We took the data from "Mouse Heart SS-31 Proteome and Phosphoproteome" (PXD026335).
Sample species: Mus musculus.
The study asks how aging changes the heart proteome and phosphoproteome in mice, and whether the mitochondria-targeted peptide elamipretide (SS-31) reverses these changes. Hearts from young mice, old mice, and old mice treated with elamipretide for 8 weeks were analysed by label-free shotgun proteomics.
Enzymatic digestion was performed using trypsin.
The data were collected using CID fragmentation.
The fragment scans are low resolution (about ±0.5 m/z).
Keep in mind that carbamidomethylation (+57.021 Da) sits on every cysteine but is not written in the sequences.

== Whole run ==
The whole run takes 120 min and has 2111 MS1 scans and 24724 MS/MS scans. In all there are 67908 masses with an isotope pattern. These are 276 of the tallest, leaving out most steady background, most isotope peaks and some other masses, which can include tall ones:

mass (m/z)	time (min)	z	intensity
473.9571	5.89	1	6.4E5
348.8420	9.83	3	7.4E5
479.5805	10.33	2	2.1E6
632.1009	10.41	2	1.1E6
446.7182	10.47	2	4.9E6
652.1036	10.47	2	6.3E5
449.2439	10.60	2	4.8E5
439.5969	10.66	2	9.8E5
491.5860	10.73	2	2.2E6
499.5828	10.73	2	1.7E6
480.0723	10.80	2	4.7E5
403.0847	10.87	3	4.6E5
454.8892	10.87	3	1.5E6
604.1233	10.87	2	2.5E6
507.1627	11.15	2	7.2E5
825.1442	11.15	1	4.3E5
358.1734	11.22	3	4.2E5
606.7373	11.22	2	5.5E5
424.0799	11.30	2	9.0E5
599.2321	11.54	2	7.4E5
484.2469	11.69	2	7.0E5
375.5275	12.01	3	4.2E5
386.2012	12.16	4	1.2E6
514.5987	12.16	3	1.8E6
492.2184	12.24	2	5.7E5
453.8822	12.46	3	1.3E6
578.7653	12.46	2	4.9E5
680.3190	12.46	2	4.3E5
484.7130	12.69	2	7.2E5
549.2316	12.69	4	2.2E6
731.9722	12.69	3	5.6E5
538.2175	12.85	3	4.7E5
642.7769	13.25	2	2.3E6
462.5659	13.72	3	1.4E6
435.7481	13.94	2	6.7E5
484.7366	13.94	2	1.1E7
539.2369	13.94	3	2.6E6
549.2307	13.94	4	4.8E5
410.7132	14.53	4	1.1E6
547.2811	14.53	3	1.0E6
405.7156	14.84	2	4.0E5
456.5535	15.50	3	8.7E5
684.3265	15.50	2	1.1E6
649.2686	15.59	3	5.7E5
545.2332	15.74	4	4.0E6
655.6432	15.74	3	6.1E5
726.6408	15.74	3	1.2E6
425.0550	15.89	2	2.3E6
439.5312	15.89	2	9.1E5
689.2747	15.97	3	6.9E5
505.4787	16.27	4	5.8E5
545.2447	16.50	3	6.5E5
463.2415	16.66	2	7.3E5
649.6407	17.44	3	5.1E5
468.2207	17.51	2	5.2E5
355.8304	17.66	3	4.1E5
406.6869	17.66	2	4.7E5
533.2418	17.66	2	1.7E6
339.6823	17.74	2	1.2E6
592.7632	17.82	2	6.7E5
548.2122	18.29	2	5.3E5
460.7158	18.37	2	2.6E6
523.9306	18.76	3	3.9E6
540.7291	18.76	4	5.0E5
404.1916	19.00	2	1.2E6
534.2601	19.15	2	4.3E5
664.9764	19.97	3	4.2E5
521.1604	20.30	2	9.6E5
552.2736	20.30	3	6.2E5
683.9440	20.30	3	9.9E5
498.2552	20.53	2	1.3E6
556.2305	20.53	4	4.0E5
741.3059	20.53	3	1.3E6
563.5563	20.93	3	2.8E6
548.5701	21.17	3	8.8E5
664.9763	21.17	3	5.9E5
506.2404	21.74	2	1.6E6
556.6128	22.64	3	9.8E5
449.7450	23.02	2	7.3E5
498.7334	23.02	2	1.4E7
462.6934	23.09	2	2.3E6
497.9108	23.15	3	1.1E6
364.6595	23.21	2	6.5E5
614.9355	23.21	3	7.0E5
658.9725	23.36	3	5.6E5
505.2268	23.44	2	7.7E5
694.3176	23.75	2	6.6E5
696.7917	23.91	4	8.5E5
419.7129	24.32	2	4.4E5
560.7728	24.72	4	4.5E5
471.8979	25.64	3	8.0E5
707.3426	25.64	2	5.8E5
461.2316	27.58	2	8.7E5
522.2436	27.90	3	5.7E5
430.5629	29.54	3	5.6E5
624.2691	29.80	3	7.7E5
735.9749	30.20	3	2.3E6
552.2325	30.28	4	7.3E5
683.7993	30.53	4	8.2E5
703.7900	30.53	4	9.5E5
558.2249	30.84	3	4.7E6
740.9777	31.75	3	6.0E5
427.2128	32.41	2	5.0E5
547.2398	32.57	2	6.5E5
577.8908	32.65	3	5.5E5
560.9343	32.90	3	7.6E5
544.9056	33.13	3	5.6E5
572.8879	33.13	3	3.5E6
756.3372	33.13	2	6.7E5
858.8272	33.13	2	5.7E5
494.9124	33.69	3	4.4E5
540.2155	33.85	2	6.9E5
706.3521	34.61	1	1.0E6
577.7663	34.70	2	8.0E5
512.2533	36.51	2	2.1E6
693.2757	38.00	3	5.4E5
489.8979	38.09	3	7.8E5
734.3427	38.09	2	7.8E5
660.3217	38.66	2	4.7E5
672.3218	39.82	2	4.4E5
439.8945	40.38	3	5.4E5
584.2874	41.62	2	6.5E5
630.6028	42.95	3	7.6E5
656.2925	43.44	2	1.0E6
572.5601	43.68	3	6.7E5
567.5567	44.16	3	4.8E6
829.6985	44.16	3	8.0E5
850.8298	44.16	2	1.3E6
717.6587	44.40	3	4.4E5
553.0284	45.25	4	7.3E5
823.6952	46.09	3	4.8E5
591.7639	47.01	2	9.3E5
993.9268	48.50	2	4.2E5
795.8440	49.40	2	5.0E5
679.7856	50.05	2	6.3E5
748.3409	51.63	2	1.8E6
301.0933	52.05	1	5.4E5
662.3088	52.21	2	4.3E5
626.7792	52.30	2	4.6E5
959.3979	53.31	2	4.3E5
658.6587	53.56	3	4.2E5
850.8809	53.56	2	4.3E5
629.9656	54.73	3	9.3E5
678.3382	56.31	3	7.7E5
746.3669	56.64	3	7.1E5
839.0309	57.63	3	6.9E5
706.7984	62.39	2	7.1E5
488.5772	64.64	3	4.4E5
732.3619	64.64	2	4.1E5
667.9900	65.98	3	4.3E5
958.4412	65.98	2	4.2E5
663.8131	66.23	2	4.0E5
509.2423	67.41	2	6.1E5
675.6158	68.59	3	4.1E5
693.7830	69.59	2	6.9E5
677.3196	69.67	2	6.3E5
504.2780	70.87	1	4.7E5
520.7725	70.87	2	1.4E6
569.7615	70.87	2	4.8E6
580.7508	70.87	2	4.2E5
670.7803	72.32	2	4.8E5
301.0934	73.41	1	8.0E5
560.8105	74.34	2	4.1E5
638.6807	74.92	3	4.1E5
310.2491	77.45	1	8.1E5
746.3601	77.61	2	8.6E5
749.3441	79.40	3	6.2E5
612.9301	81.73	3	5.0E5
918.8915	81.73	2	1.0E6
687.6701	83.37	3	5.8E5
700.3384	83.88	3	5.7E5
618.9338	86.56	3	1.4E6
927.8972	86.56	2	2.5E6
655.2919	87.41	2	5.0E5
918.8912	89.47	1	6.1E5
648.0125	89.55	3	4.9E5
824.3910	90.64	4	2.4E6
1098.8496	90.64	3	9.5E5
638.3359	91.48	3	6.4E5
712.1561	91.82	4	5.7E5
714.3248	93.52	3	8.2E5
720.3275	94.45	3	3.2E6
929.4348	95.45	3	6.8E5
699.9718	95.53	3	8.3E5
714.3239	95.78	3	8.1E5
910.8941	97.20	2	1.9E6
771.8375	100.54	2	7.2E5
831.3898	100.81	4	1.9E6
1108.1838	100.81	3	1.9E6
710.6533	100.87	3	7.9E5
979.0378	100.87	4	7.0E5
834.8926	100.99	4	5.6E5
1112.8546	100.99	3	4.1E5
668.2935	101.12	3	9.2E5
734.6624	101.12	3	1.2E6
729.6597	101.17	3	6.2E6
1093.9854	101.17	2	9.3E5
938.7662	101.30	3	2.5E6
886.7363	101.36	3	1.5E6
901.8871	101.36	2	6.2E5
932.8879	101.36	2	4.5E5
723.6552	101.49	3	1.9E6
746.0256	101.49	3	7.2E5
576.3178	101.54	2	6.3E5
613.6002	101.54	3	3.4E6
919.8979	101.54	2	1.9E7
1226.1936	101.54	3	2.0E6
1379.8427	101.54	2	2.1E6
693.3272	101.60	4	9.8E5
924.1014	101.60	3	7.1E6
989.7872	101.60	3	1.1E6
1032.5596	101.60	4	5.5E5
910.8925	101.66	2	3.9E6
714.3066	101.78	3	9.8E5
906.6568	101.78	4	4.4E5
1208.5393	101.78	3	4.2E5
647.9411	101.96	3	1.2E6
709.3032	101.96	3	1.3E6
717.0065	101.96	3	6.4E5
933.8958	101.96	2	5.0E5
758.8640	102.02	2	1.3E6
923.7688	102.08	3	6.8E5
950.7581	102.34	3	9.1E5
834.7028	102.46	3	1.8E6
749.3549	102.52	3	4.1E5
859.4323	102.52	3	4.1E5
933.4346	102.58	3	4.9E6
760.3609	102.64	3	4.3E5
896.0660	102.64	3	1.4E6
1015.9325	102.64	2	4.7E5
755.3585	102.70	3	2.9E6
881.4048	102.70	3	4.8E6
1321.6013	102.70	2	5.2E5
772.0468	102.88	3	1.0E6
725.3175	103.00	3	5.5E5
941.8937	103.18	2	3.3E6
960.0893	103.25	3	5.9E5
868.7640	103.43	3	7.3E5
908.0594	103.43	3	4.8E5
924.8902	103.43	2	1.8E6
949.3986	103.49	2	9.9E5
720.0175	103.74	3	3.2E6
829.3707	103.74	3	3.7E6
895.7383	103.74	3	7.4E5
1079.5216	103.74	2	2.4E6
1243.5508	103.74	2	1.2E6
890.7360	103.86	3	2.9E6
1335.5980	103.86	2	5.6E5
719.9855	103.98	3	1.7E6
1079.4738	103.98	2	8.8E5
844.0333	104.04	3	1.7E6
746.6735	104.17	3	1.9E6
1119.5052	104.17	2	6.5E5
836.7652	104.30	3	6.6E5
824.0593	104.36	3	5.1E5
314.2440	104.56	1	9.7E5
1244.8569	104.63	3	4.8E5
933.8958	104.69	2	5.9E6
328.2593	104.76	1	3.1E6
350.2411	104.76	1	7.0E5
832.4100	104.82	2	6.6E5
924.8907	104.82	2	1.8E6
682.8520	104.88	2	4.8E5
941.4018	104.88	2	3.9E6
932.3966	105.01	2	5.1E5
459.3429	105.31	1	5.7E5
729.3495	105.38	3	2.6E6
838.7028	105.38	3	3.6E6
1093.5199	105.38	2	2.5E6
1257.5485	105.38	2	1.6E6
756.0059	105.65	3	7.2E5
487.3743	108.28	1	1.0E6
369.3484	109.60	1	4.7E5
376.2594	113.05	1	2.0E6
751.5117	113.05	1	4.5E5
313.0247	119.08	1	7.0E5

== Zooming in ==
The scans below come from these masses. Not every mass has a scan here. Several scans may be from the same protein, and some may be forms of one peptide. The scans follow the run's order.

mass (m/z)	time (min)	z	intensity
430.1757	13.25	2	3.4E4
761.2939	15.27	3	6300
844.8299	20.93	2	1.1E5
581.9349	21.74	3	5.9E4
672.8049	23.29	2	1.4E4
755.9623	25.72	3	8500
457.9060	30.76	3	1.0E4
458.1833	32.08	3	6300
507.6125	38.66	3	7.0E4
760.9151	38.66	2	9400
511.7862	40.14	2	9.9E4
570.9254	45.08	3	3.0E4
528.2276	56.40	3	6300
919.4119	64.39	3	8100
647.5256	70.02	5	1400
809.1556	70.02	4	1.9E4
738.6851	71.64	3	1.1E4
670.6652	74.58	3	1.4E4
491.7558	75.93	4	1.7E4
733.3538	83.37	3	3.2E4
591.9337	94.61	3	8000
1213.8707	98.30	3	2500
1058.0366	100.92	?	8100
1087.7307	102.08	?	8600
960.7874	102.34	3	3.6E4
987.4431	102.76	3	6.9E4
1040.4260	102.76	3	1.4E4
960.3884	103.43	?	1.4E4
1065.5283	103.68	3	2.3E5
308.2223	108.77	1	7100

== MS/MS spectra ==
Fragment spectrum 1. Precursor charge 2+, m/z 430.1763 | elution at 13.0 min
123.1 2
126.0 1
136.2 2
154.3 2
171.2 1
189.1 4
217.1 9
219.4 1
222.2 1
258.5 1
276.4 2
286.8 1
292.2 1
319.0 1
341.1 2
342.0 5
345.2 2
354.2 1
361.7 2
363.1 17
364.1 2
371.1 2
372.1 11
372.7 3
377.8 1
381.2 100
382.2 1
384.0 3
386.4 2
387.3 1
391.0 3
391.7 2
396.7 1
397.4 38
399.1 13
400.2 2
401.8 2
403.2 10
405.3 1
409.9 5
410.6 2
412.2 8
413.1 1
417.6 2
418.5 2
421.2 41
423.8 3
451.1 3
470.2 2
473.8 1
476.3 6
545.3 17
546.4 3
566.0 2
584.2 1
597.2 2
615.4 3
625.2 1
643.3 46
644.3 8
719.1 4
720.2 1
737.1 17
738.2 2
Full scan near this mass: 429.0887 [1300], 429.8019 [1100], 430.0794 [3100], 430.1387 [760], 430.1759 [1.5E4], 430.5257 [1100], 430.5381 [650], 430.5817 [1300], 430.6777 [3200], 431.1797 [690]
Assignment: SES[+79.9663]LSEK 98%
Source protein: Synaptopodin-2 (Synpo2, Q91YE8) (or a close relative)
Explained peaks:
a2 189.1
b2 217.1
y3 363.1
y3 iso1 364.1
precursor-H3PO4++ 381.2
b3 384.0
b4-H3PO4 399.1
b4-H3PO4 iso1 400.2
precursor-H2O++ 421.2
y4 476.3
y5-H3PO4 545.3
y5-H3PO4 iso1 546.4
b6-H3PO4 615.4
y5 643.3
y5 iso1 644.3

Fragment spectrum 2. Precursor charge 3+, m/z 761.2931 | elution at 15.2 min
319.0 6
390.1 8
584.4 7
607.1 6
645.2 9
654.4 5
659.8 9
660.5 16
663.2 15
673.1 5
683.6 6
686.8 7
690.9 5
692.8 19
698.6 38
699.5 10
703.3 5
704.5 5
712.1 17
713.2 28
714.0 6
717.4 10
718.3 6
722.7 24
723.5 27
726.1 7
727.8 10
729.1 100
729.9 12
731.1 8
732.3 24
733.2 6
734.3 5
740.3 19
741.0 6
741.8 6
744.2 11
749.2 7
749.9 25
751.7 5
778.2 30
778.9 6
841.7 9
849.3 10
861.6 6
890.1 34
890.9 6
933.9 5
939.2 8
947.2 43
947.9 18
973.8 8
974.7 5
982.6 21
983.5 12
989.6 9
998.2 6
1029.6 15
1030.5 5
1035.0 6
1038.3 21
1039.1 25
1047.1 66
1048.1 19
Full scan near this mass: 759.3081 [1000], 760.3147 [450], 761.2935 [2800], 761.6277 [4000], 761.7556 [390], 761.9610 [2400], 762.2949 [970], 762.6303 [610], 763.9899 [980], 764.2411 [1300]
Assignment: [+42.0106]-M[+15.9949]EANGS[+79.9663]PGTSGSANDSQHDPGK 90%
Source protein: RNA-binding protein Musashi homolog 2 (Msi2, Q920Q6)
Explained peaks:
b2 319.0
b3 390.1
y6-H2O 663.2
y21+++ 698.6
precursor-H3PO4+++ 729.1
y16++ 778.2
y17++ 861.6
y18++ 890.1
y19++ 947.2
y20++ or b19-H2O++ 982.6
y21-H3PO4++ 998.2
y21++ 1047.1

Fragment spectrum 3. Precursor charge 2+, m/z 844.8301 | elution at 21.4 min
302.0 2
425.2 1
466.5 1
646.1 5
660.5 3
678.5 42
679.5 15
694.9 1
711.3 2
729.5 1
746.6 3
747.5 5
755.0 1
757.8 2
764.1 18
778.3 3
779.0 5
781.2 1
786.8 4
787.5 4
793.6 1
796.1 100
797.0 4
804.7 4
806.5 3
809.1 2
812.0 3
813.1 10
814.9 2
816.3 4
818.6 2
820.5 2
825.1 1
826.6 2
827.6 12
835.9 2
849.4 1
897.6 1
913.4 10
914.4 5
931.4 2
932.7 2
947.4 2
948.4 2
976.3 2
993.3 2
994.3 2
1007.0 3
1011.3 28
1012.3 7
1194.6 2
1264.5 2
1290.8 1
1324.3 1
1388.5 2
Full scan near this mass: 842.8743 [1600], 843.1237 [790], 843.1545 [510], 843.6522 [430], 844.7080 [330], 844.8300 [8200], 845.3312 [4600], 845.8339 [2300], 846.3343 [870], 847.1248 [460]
Assignment: YHGHS[+79.9663]M[+15.9949]SDPGVSYR 65% or YHGHSM[+15.9949]S[+79.9663]DPGVSYR 35%
These differ only in where the modification sits.
Source protein: Pyruvate dehydrogenase E1 component subunit alpha, somatic form, mitochondrial (Pdha1, P35486)
Explained peaks (top candidate):
y12-H3PO4++ 646.1
y6-H2O 660.5
y6 678.5
y6 iso1 679.5
b6-H3PO4 711.3
precursor-H3PO4++ 796.1
precursor-H2O++ 835.9
b8-H3PO4 913.4
b8-H3PO4 iso1 914.4
b8 1011.3
b8 iso1 1012.3
b11 1264.5

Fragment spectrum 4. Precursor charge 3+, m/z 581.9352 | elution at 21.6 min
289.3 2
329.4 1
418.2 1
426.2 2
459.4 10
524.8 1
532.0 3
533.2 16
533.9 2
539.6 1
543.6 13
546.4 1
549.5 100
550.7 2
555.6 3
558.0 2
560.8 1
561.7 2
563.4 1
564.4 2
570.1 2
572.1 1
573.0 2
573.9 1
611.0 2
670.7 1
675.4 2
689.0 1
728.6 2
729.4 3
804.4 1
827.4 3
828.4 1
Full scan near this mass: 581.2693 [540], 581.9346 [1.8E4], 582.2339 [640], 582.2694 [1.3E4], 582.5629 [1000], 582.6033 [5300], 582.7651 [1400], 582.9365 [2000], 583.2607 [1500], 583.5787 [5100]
Assignment: RLSS[+79.9663]TSDIEEKENR 45% or RLS[+79.9663]STSDIEEKENR 40% or RLSSTS[+79.9663]DIEEKENR 5% or RLSST[+79.9663]SDIEEKENR 5%
These differ only in where the modification sits.
Source protein: Protein phosphatase 1 regulatory subunit 12B (Ppp1r12b, Q8BG95)
Explained peaks (top candidate):
y7++ 459.4
precursor-H3PO4+++ 549.5
y10++ 611.0
b7-H3PO4 729.4
b7 827.4
b7 iso1 828.4

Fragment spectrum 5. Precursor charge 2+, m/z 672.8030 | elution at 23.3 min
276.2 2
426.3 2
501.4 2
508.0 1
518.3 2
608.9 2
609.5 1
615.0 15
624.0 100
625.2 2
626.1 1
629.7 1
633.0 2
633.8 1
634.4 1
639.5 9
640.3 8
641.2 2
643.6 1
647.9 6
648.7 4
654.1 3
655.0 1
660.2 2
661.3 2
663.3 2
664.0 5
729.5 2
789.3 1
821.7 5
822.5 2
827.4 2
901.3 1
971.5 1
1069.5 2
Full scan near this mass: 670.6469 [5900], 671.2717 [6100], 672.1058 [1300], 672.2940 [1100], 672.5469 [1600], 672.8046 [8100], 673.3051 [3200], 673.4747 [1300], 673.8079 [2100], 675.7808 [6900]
Assignment: RLSS[+79.9663]TSDIEEK 40% or RLS[+79.9663]STSDIEEK 30% or RLSST[+79.9663]SDIEEK 15% or RLSSTS[+79.9663]DIEEK 10%
These differ only in where the modification sits.
Source protein: Protein phosphatase 1 regulatory subunit 12B (Ppp1r12b, Q8BG95)
Explained peaks (top candidate):
b4-H3PO4 426.3
y4 518.3
precursor-H3PO4++ 624.0
precursor-H2O++ 664.0
b7-H3PO4 729.5
b9-H3PO4 971.5

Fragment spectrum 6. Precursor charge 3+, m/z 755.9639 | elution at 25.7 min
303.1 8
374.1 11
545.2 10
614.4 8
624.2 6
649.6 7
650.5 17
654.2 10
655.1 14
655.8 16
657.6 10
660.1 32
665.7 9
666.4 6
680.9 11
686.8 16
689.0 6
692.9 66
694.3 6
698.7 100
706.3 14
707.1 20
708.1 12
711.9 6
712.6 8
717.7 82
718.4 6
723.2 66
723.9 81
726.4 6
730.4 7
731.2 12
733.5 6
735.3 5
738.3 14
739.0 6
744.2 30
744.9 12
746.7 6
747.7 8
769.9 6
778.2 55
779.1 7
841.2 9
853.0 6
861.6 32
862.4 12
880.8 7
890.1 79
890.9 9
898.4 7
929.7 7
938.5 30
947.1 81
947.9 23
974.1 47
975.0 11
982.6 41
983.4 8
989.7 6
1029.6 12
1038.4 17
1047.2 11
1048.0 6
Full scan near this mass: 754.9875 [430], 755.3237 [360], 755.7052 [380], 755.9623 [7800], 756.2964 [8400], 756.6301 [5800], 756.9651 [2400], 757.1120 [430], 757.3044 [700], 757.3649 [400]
Compared with scan 2, this peptide measures about 15.99 Da lighter. The peaks in common include that scan's y16++, y17++, y18++, y19++, y21++ and y21+++. Shifted by that mass: scan 2's b2 to 303.1, b3 to 374.1.
Assignment: [+42.0106]-MEANGS[+79.9663]PGTSGSANDSQHDPGK 90%
Source protein: RNA-binding protein Musashi homolog 2 (Msi2, Q920Q6)
Explained peaks:
b2 303.1
b3 374.1
b5 545.2
b6-H3PO4 614.4
y13++ 650.5
b6-H2O 694.3
y21+++ 698.7
precursor-H3PO4+++ 723.2
b16-H3PO4++ 744.2
y16++ 778.2
y18-H3PO4++ 841.2
y17++ 861.6
y18++ 890.1
y19++ 947.1
y20++ 982.6
y21++ 1047.2

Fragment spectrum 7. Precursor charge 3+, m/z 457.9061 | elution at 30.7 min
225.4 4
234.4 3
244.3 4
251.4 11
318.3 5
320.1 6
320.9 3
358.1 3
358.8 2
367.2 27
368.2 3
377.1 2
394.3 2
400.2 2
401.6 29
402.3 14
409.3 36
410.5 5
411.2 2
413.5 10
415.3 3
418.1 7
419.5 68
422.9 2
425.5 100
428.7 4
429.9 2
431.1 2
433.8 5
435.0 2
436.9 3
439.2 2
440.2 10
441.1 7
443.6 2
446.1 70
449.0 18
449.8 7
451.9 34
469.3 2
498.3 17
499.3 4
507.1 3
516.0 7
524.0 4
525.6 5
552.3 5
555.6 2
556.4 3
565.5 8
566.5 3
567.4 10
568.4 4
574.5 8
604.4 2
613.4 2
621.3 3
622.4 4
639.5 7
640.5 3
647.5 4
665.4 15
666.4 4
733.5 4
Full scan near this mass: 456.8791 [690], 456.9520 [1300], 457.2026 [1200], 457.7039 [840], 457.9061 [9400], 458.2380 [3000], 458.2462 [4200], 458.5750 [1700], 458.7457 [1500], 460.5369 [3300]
Assignment: SHTLLSPS[+79.9663]PKPK 98%
Source protein: Potassium voltage-gated channel subfamily KQT member 1 (Kcnq1, P97414)
Explained peaks:
y6++ 367.2
y7-H2O++ 401.6
b11+++ 409.3
precursor-H3PO4+++ 425.5
b4 439.2
y4 469.3
b5 552.3
b6 639.5
b6 iso1 640.5
y6 733.5

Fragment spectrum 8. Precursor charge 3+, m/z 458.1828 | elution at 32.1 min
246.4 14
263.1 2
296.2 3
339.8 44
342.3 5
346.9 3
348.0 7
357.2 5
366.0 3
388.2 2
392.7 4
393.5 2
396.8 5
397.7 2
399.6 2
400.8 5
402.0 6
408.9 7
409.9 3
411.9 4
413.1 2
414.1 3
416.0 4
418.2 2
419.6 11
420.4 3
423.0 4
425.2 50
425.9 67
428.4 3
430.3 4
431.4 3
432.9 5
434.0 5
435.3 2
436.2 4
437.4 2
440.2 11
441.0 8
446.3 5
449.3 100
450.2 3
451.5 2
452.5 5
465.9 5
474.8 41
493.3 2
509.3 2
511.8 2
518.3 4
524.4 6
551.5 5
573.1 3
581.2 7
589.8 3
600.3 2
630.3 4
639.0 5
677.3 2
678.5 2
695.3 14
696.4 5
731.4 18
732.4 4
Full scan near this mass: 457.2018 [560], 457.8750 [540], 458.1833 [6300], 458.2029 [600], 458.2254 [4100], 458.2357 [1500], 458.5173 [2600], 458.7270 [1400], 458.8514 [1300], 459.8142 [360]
Assignment: GHSMS[+79.9663]DPGVSYR 50% or GHS[+79.9663]MSDPGVSYR 45%
These differ only in where the modification sits.
Source protein: Pyruvate dehydrogenase E1 component subunit alpha, somatic form, mitochondrial (Pdha1, P35486)
Explained peaks (top candidate):
y6++ 339.8
y3 or b8++ 425.2
precursor-H3PO4+++ 425.9
b9++ 474.8
b6 695.3
b6 iso1 696.4

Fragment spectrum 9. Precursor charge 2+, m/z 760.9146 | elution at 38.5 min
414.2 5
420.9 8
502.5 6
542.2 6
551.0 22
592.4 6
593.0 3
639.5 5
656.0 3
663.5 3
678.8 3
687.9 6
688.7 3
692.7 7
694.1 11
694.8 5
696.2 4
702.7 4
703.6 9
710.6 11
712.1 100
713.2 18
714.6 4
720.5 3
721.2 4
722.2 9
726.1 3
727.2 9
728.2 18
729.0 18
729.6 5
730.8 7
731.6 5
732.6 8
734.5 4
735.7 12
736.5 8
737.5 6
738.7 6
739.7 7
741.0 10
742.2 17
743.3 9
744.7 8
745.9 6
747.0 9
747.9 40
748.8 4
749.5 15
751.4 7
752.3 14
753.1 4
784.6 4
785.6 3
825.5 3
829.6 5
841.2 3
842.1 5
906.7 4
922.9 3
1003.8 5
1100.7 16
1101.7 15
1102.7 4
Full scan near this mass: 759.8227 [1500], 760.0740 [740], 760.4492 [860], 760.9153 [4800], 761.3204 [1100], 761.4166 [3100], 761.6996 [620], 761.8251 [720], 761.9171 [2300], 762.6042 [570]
Assignment: [-17.0265]-QKT[+79.9663]PPPVAPKPAVK 99%
Source protein: Synaptopodin-2 (Synpo2, Q91YE8)
Explained peaks:
y4 414.2
y5 542.2
y11++ 551.0
b6-H2O 694.1
y7 710.6
y11 1100.7

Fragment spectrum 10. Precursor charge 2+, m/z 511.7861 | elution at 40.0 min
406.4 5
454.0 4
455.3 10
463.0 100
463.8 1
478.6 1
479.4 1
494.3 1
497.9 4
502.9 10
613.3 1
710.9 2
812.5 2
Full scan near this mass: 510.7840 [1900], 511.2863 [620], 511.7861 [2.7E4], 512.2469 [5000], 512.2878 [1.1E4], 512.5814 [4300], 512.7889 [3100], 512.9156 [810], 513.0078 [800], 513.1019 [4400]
Assignment: LPAKLSVS[+79.9663]K 50% or LPAKLS[+79.9663]VSK 40%
These differ only in where the modification sits.
Source protein: Caveolae-associated protein 1 (Cavin1, O54724)
Explained peaks (top candidate):
y8-H3PO4++ 406.4
y8++ 455.3
precursor-H3PO4++ 463.0
precursor-H2O++ 502.9

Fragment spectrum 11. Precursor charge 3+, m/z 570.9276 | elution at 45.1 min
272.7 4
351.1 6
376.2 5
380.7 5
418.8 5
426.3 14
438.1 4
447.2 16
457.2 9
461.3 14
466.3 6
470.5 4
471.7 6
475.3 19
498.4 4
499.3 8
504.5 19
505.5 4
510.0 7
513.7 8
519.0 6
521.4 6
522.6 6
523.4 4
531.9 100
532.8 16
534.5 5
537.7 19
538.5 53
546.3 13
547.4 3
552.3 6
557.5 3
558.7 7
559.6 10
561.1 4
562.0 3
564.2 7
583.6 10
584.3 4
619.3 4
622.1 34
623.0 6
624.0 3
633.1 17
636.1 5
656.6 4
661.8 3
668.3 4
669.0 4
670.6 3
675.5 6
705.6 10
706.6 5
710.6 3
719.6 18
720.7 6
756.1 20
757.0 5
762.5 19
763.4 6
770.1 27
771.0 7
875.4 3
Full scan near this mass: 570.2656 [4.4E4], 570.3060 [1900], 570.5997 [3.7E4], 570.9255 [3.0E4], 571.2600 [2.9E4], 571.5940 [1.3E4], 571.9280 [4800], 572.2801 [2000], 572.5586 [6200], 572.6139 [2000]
Assignment: KTGS[+79.9663]HNMLSEVANSR 60% or KT[+79.9663]GSHNMLSEVANSR 40%
These differ only in where the modification sits.
Source protein: Protein phosphatase 1 regulatory subunit 12B (Ppp1r12b, Q8BG95)
Explained peaks (top candidate):
y3 376.2
b8-H3PO4++ or a4 426.3
y4 447.2
b8++ 475.3
b10-H3PO4++ 534.5
precursor-H3PO4+++ 538.5
y5 546.3
y5 iso1 547.4
b10++ 583.6
b12-H3PO4++ 619.3
b11++ 633.1
y6 675.5
y7 762.5
y7 iso1 763.4
y8 875.4

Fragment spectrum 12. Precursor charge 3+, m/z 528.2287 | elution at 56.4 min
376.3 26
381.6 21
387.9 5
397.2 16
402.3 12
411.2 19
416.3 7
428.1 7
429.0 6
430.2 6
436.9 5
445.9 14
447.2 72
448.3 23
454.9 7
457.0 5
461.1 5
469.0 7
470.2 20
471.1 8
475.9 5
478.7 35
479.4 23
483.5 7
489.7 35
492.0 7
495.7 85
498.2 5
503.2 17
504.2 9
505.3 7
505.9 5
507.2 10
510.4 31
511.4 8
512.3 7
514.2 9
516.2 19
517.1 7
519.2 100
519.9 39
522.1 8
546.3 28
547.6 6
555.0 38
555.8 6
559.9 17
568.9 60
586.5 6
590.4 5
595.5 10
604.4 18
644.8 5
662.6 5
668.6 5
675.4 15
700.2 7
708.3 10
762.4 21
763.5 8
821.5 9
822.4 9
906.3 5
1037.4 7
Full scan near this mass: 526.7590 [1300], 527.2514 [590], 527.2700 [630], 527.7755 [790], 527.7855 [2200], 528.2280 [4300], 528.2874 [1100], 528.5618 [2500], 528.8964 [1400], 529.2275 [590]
Assignment: TGS[+79.9663]HNMLSEVANSR 60% or T[+79.9663]GSHNMLSEVANSR 30%
These differ only in where the modification sits.
Source protein: Protein phosphatase 1 regulatory subunit 12B (Ppp1r12b, Q8BG95)
Explained peaks (top candidate):
y3 376.3
y7++ 381.6
b7-H2O++ 402.3
b7++ 411.2
y4-NH3 430.2
b8-H2O++ 445.9
y4 447.2
y4 iso1 448.3
b8++ 454.9
precursor-H3PO4+++ 495.7
b9-H2O++ 510.4
b9++ 519.2
y5 546.3
b10-H2O++ 559.9
b10++ 568.9
b11-H2O++ 595.5
b11++ 604.4
y6 675.4
b6 708.3
y7 762.4
y7 iso1 763.5
b9 1037.4

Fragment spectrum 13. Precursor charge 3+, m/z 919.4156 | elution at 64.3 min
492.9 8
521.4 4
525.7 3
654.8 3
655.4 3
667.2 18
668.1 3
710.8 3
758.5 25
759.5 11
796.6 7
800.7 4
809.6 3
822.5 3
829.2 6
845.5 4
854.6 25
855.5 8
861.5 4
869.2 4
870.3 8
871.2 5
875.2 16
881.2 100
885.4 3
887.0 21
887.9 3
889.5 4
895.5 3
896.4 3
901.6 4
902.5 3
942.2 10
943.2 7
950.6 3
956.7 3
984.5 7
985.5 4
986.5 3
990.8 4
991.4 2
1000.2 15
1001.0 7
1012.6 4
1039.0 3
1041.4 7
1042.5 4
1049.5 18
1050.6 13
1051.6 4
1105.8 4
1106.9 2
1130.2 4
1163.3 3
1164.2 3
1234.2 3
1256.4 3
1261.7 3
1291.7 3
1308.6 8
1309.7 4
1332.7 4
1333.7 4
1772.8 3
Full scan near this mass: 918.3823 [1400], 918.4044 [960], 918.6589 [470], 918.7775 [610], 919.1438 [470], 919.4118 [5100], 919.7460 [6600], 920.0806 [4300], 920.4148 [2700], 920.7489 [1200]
Assignment: IVERPYSGFPDAS[+79.9663]SEGPEPTQGEAR 50% or IVERPYSGFPDASS[+79.9663]EGPEPTQGEAR 50%
These differ only in where the modification sits.
Source protein: Caveolae-associated protein 1 (Cavin1, O54724)
Explained peaks (top candidate):
y9++ 492.9
y10++ 521.4
b12++ 667.2
b6 or y7 758.5
b15-H3PO4++ 809.6
y16++ 854.6
y8-NH3 870.3
y8-NH3 iso1 871.2
b8-NH3 885.4
y18++ 956.7
y9 984.5
y9 iso1 985.5
b18++ or y19++ 1000.2
y10 1041.4
y10 iso1 1042.5
b9 1049.5
b9 iso1 1050.6
y21++ 1130.2
b11 1261.7
b24++ 1291.7
b12 1332.7
b12 iso1 1333.7
b16 1772.8

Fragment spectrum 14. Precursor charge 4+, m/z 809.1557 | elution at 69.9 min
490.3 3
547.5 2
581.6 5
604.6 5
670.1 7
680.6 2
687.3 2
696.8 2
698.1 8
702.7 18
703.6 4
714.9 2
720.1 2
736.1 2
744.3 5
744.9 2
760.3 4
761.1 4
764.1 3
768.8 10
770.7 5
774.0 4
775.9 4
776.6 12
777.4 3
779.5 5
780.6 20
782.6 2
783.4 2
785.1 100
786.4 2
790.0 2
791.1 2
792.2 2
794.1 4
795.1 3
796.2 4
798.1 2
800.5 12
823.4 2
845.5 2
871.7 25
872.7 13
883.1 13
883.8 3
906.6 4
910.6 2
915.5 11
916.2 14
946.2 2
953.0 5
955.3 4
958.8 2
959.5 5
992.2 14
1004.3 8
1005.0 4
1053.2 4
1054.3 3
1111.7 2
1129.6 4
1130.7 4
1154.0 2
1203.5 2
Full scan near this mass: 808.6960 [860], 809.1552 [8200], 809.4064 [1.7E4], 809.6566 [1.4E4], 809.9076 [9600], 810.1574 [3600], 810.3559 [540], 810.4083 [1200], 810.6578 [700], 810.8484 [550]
Assignment: YPTQPDKPTTPVS[+79.9663]PSASRPSLYTGSHLLR 95%
Source protein: Protein phosphatase 1 regulatory subunit 12B (Ppp1r12b, Q8BG95)
Explained peaks:
b4 490.3
b13-H3PO4++ 698.1
y19+++ 702.7
y14++ 779.5
y7 783.4
precursor-H3PO4++++ 785.1
y16++ 871.7
y24+++ or y25-H3PO4+++ 883.1
y25+++ 915.5
y27+++ 992.2
y19-H3PO4++ or y18++ 1004.3
y19++ 1053.2

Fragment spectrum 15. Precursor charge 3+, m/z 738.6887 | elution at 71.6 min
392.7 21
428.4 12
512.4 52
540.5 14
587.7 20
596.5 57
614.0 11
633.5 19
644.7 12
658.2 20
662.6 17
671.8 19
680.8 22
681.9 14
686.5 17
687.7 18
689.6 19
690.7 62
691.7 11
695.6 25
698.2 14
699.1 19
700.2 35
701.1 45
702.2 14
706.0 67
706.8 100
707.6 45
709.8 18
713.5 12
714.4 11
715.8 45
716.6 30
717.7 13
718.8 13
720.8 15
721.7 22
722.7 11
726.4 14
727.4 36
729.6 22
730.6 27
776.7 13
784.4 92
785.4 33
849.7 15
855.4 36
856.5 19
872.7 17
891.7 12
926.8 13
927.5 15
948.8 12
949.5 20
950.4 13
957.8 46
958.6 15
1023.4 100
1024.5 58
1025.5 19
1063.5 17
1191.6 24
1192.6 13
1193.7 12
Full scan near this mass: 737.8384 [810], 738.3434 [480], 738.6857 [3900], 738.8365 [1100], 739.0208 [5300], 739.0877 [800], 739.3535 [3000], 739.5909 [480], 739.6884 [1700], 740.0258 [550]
Assignment: TAKPFLGSM[+15.9949]NQPAAPFS[+79.9663]PTR 95%
Source protein: Synaptopodin-2 (Synpo2, Q91YE8)
Explained peaks:
y7++ 428.4
y9++ 512.4
b11++ 596.5
y11++ 633.5
precursor-H3PO4+++ 706.0
b14++ 715.8
y6 784.4
y6 iso1 785.4
y7 855.4
y7 iso1 856.5
b17-H3PO4++ 872.7
b9 949.5
b9 iso1 950.4
y17++ 957.8
y9 1023.4
y9 iso1 1024.5
b10 1063.5
b11 1191.6
b11 iso1 1192.6

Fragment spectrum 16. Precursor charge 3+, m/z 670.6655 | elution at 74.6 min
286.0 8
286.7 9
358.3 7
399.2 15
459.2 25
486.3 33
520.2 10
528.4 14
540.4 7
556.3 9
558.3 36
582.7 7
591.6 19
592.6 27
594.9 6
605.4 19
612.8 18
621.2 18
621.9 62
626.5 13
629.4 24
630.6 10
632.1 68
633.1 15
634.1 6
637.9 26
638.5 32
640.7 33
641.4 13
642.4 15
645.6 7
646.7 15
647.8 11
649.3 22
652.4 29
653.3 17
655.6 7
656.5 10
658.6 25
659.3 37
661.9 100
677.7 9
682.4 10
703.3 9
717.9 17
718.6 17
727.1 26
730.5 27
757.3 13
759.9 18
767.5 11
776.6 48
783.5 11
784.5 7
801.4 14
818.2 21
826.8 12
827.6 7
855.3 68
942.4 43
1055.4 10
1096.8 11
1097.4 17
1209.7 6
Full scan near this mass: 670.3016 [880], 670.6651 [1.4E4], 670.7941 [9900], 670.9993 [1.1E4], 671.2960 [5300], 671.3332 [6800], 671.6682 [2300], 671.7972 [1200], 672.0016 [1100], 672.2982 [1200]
Assignment: VS[+79.9663]ESEGKLEGLATAVTPNK 55% or VSES[+79.9663]EGKLEGLATAVTPNK 45%
These differ only in where the modification sits.
Source protein: Oxysterol-binding protein-related protein 11 (Osbpl11, Q8CI95)
Explained peaks (top candidate):
y3 358.3
b7++ 399.2
y4 459.2
y10++ 486.3
b9++ 520.2
b11-H3PO4++ 556.3
y5 558.3
b11++ 605.4
y6 629.4
y6 iso1 630.6
precursor-H3PO4+++ 638.5
b12++ 640.7
b13-H3PO4++ 642.4
b13-H2O++ 682.4
b14-H2O++ 717.9
b14++ 727.1
y7 730.5
b15-H2O++ 767.5
b15++ 776.6
y8-H2O 783.5
y8 801.4
b16++ or b17-H3PO4++ 826.8
b11 1209.7

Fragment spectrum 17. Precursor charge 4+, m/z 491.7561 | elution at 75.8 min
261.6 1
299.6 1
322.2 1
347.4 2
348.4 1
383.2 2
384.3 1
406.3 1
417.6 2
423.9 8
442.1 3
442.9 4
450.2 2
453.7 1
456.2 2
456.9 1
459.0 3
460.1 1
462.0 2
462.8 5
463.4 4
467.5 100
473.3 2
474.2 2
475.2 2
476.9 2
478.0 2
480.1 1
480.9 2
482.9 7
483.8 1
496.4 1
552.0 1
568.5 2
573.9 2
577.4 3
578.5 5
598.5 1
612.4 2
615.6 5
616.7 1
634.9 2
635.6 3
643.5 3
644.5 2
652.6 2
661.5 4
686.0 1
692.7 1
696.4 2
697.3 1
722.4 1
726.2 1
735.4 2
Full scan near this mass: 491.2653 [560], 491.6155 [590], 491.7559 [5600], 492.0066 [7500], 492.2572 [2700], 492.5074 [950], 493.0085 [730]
Assignment: GRS[+79.9663]SLDLDKTPAFLHVK 50% or GRSS[+79.9663]LDLDKTPAFLHVK 45%
These differ only in where the modification sits.
Source protein: Nebulette (Nebl, B7ZCI2)
Explained peaks (top candidate):
y11+++ 423.9
b8++ 462.8
precursor-H3PO4++++ 467.5
y5 643.5
y5 iso1 644.5
b12++ 661.5

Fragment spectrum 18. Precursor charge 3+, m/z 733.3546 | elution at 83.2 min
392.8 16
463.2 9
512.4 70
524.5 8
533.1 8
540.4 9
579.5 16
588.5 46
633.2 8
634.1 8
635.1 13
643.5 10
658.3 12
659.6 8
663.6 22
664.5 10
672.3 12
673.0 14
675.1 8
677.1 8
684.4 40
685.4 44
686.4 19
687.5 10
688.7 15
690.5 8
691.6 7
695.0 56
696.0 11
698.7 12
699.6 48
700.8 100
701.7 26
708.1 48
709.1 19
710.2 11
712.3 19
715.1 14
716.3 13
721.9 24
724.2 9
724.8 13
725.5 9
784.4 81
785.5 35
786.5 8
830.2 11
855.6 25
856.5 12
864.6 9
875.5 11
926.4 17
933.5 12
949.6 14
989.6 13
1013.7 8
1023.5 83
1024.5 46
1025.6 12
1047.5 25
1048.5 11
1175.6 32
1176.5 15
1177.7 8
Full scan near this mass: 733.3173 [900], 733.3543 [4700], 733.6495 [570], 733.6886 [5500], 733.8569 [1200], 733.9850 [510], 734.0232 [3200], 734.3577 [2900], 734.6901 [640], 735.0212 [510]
Against scan 15, this peptide measures about 16.00 Da lighter. Recurring here: scan 15's y6, y9, y9++ and y11++. Shifted by that mass, divided by the ion's charge: that scan's b9 to 933.5, b10 to 1047.5, b11 to 1175.6, b11++ to 588.5, b14++ to 708.1.
Assignment: TAKPFLGSMNQPAAPFS[+79.9663]PTR 95%
Source protein: Synaptopodin-2 (Synpo2, Q91YE8)
Explained peaks:
y9++ 512.4
b10++ 524.5
b11++ 588.5
y11++ 633.2
b6 658.3
b13++ 672.3
precursor-H3PO4+++ 700.8
b14++ 708.1
y14-H3PO4++ 721.9
y6 784.4
y6 iso1 785.5
b16++ 830.2
b17-H3PO4++ 864.6
y8 926.4
b9 933.5
y17++ 949.6
y18++ 1013.7
y9 1023.5
y9 iso1 1024.5
b10 1047.5
b10 iso1 1048.5
b11 1175.6
b11 iso1 1176.5

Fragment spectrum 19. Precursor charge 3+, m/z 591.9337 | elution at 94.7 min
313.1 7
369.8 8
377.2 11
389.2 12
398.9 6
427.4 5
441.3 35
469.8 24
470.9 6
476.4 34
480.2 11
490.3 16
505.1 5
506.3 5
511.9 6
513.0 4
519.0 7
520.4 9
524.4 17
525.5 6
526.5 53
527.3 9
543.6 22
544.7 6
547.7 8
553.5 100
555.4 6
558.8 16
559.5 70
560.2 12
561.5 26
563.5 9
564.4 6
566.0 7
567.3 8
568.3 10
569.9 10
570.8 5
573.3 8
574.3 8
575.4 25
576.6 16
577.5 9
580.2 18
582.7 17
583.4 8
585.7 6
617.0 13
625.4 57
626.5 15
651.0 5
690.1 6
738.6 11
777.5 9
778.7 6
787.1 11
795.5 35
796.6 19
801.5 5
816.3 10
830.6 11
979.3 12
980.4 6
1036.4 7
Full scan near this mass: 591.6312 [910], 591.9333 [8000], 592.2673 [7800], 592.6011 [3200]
Assignment: YRWT[+79.9663]EYGLTFTEK 95%
Source protein: Non-selective voltage-gated ion channel VDAC1 (Vdac1, Q60932)
Explained peaks:
y6++ 369.8
y3 377.2
b6-H3PO4++ 441.3
b7-H3PO4++ 469.8
y8++ 480.2
b6++ 490.3
b7++ 519.0
y4 524.4
y4 iso1 525.5
b8-H3PO4++ 526.5
precursor-H3PO4+++ 559.5
b8++ 575.4
b9-H2O++ 617.0
y5 625.4
y5 iso1 626.5
y6 738.6
y7 795.5
y7 iso1 796.6
b5 816.3
b6 979.3
b6 iso1 980.4
b7 1036.4

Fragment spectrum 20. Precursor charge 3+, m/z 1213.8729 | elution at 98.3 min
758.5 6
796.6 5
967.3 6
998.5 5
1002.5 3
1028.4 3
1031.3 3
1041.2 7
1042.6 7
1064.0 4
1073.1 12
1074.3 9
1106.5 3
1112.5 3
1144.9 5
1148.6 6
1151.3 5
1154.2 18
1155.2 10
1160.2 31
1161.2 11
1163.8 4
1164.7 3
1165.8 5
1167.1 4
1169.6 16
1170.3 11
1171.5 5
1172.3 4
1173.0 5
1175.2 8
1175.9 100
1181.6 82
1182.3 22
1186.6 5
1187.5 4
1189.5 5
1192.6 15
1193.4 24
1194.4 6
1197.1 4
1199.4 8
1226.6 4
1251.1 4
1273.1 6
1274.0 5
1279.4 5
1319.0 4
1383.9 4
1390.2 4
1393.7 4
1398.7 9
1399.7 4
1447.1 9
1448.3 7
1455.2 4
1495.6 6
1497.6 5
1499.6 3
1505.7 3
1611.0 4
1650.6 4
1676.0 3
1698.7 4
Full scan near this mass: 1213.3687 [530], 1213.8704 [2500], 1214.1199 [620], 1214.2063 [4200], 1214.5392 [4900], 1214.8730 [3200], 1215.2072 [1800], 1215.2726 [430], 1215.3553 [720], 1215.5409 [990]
Assignment: [+42.0106]-M[+15.9949]EDVTLHIVERPYSGFPDASS[+79.9663]EGPEPTQGEAR 40% or [+42.0106]-M[+15.9949]EDVTLHIVERPYSGFPDAS[+79.9663]SEGPEPTQGEAR 30% or [+42.0106]-M[+15.9949]EDVTLHIVERPYS[+79.9663]GFPDASSEGPEPTQGEAR 15%
These differ only in where the modification sits.
Source protein: Caveolae-associated protein 1 (Cavin1, O54724)
Explained peaks (top candidate):
b18++ 1073.1
precursor-H3PO4+++ 1181.6
b21-H3PO4++ 1186.6
b22-H3PO4++ 1251.1
b23-H3PO4++ 1279.4
y26++ 1447.1
y14 1495.6

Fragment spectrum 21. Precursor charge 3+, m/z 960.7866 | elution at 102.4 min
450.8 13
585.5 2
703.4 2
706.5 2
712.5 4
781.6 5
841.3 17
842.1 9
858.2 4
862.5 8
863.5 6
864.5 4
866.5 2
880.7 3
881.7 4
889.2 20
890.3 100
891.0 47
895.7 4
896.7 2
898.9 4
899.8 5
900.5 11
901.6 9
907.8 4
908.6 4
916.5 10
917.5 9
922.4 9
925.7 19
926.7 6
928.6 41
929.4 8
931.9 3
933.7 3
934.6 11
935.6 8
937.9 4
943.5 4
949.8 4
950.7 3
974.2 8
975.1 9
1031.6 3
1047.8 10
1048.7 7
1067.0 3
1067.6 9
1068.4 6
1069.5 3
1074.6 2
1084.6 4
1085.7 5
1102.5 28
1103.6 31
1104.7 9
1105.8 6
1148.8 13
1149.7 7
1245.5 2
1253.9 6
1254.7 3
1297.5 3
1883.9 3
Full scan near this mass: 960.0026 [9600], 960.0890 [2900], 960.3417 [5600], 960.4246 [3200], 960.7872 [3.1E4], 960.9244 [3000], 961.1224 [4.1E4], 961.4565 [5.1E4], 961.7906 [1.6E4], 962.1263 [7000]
Assignment: SVTSPISDFPAPPPYSAVS[+79.9663]PPPEAFSR 98%
Source protein: Synaptopodin-2 (Synpo2, Q91YE8)
Explained peaks:
y8++ 450.8
b6 585.5
y6 706.5
y16-H3PO4++ or y15++ 841.3
b17++ 858.2
y16++ 890.3
y8 900.5
b18++ 907.8
b9-H2O or y17-H2O++ 916.5
y17++ 925.7
precursor-H3PO4+++ 928.6
b9 934.6
b9 iso1 935.6
y18++ 974.2
b10 1031.6
y19++ 1047.8
y9 1067.6
a11 1074.6
b11-H2O 1084.6
b11 1102.5
y21++ 1148.8
y23++ 1253.9

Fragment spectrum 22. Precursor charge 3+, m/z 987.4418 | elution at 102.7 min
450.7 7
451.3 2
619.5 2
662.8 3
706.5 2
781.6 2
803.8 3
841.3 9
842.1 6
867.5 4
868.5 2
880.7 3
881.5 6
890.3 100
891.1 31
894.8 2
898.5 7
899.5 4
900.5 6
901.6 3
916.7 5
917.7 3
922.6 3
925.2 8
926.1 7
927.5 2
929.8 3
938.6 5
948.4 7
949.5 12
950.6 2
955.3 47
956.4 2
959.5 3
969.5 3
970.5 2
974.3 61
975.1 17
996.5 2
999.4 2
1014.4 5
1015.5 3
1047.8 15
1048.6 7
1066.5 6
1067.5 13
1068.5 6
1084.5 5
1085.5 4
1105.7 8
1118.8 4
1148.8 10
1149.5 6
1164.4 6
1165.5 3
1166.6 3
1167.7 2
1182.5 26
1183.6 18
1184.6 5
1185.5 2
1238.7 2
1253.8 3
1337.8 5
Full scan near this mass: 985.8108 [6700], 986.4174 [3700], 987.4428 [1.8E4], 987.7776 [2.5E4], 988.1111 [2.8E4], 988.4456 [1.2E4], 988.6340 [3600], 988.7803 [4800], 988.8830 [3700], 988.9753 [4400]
Against scan 21, this peptide measures about 79.97 Da heavier. Shared peaks include that scan's y8, y9, y16++, y18++, y19++, y21++ and y23++. Moved by the same mass: scan 21's b9 to 1014.4, b11 to 1182.5.
Assignment: SVTS[+79.9663]PISDFPAPPPYSAVS[+79.9663]PPPEAFSR 75% or S[+79.9663]VTSPISDFPAPPPYSAVS[+79.9663]PPPEAFSR 10% or SVT[+79.9663]SPISDFPAPPPYSAVS[+79.9663]PPPEAFSR 10%
These differ only in where the modification sits.
Source protein: Synaptopodin-2 (Synpo2, Q91YE8)
Explained peaks (top candidate):
y15++ or y16-H3PO4++ 841.3
b8 867.5
b8 iso1 868.5
y16++ 890.3
y8 900.5
y8 iso1 901.6
y18-H3PO4++ or y17++ 925.2
y9-H3PO4 969.5
y9-H3PO4 iso1 970.5
y18++ 974.3
b9-H2O 996.5
b9 1014.4
b9 iso1 1015.5
y19++ 1047.8
y9 1067.5
b11-H3PO4 1084.5
b11-H3PO4 iso1 1085.5
y21++ 1148.8
y10-NH3 1149.5
b11-H2O 1164.4
b11-H2O iso1 1165.5
b11 1182.5
b11 iso1 1183.6
y23++ 1253.8

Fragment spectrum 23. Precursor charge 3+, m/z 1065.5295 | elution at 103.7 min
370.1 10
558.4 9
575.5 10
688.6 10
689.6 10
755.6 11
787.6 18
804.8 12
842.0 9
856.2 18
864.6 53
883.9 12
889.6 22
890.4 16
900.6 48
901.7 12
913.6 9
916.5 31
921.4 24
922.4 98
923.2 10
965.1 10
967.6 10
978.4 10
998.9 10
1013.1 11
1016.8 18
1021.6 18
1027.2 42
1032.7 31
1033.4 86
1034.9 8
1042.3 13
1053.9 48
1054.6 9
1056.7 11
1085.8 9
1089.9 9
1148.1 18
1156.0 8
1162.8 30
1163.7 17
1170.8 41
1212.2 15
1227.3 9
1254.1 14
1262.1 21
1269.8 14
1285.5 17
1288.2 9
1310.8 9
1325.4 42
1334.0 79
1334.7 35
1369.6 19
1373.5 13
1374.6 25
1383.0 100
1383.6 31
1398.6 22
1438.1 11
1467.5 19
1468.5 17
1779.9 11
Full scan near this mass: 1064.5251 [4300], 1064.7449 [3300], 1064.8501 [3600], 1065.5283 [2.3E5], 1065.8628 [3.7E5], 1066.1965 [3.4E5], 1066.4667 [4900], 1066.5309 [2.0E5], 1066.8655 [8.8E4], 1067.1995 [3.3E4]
Assignment: ATEEPSGTGS[+79.9663]DELIKSDQVNGVLVLSLLDK 80% or ATEEPSGT[+79.9663]GSDELIKSDQVNGVLVLSLLDK 10%
These differ only in where the modification sits.
Source protein: Caveolae-associated protein 1 (Cavin1, O54724)
Explained peaks (top candidate):
y5-NH3 558.4
y5 575.5
y6 688.6
y7 787.6
b16++ or y23+++ 842.0
y16++ 864.6
y8 900.6
y8 iso1 901.7
y17++ 921.4
y26+++ 922.4
b19++ 1013.1
precursor-H3PO4+++ 1033.4
y19++ or y29+++ 1042.3
y10 1056.7
b22++ 1148.1
b23-H3PO4++ 1156.0
y22-H3PO4++ 1162.8
y11 1170.8
b24++ 1254.1
y23++ or b25-H3PO4++ 1262.1
y12 1269.8
y25-H3PO4++ 1285.5
b25++ 1310.8
y25-H2O++ 1325.4
y25++ or y26-H3PO4++ 1334.0
b14-H3PO4 1369.6
y26++ 1383.0
y27-H3PO4++ 1398.6
b28++ or b14 1467.5
b17-H2O 1779.9

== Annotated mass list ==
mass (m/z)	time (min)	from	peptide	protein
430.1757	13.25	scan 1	SES[+79.9663]LSEK	Synpo2 (or a close relative)
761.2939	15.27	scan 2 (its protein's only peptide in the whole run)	[+42.0106]-M[+15.9949]EANGS[+79.9663]PGTSGSANDSQHDPGK	Msi2 (rests on one peptide)
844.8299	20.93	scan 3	YHGHS[+79.9663]M[+15.9949]SDPGVSYR (site uncertain)	Pdha1
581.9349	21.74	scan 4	RLSS[+79.9663]TSDIEEKENR (site uncertain)	Ppp1r12b
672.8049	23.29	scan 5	RLSS[+79.9663]TSDIEEK (site uncertain)	Ppp1r12b
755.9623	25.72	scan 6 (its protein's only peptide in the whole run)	[+42.0106]-MEANGS[+79.9663]PGTSGSANDSQHDPGK	Msi2 (rests on one peptide)
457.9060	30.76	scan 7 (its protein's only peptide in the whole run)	SHTLLSPS[+79.9663]PKPK	Kcnq1 (rests on one peptide)
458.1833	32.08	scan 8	GHSMS[+79.9663]DPGVSYR (site uncertain)	Pdha1
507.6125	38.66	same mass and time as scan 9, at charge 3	[-17.0265]-QKT[+79.9663]PPPVAPKPAVK	Synpo2
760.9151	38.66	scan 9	[-17.0265]-QKT[+79.9663]PPPVAPKPAVK	Synpo2
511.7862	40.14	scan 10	LPAKLSVS[+79.9663]K (site uncertain)	Cavin1
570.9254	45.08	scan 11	KTGS[+79.9663]HNMLSEVANSR (site uncertain)	Ppp1r12b
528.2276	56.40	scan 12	TGS[+79.9663]HNMLSEVANSR (site uncertain)	Ppp1r12b
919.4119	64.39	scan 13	IVERPYSGFPDAS[+79.9663]SEGPEPTQGEAR (site uncertain)	Cavin1
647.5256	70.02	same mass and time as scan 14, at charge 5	YPTQPDKPTTPVS[+79.9663]PSASRPSLYTGSHLLR	Ppp1r12b
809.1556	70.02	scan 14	YPTQPDKPTTPVS[+79.9663]PSASRPSLYTGSHLLR	Ppp1r12b
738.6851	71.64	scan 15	TAKPFLGSM[+15.9949]NQPAAPFS[+79.9663]PTR	Synpo2
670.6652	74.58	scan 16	VS[+79.9663]ESEGKLEGLATAVTPNK (site uncertain)	Osbpl11
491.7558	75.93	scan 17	GRS[+79.9663]SLDLDKTPAFLHVK (site uncertain)	Nebl
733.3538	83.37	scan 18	TAKPFLGSMNQPAAPFS[+79.9663]PTR	Synpo2
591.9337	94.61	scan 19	YRWT[+79.9663]EYGLTFTEK	Vdac1
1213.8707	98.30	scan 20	[+42.0106]-M[+15.9949]EDVTLHIVERPYSGFPDASS[+79.9663]EGPEPTQGEAR (site uncertain)	Cavin1
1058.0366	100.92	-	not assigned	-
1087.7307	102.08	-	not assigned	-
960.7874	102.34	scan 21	SVTSPISDFPAPPPYSAVS[+79.9663]PPPEAFSR	Synpo2
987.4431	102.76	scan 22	SVTS[+79.9663]PISDFPAPPPYSAVS[+79.9663]PPPEAFSR (site uncertain)	Synpo2
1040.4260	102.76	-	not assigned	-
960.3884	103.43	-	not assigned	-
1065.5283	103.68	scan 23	ATEEPSGTGS[+79.9663]DELIKSDQVNGVLVLSLLDK (site uncertain)	Cavin1
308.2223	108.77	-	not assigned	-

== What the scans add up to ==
- Scans 1, 9, 15, 18, 21 and 22: 4 peptides of Synaptopodin-2 (Synpo2, Q91YE8). These scans cover residues 351-357, 580-626 and 742-755 of its 1087 residues. 1 of the peptides could also come from a close relative.
- Scans 3 and 8: 2 peptides of Pyruvate dehydrogenase E1 component subunit alpha, somatic form, mitochondrial (Pdha1, P35486). These scans cover residues 289-302 of its 390 residues.
- Scans 4, 5, 11, 12 and 14: 5 peptides of Protein phosphatase 1 regulatory subunit 12B (Ppp1r12b, Q8BG95). These scans cover residues 443-457, 500-513 and 717-745 of its 976 residues.
- Scans 10, 13, 20 and 23: 4 peptides of Caveolae-associated protein 1 (Cavin1, O54724). These scans cover residues 1-62 and 164-172 of its 392 residues.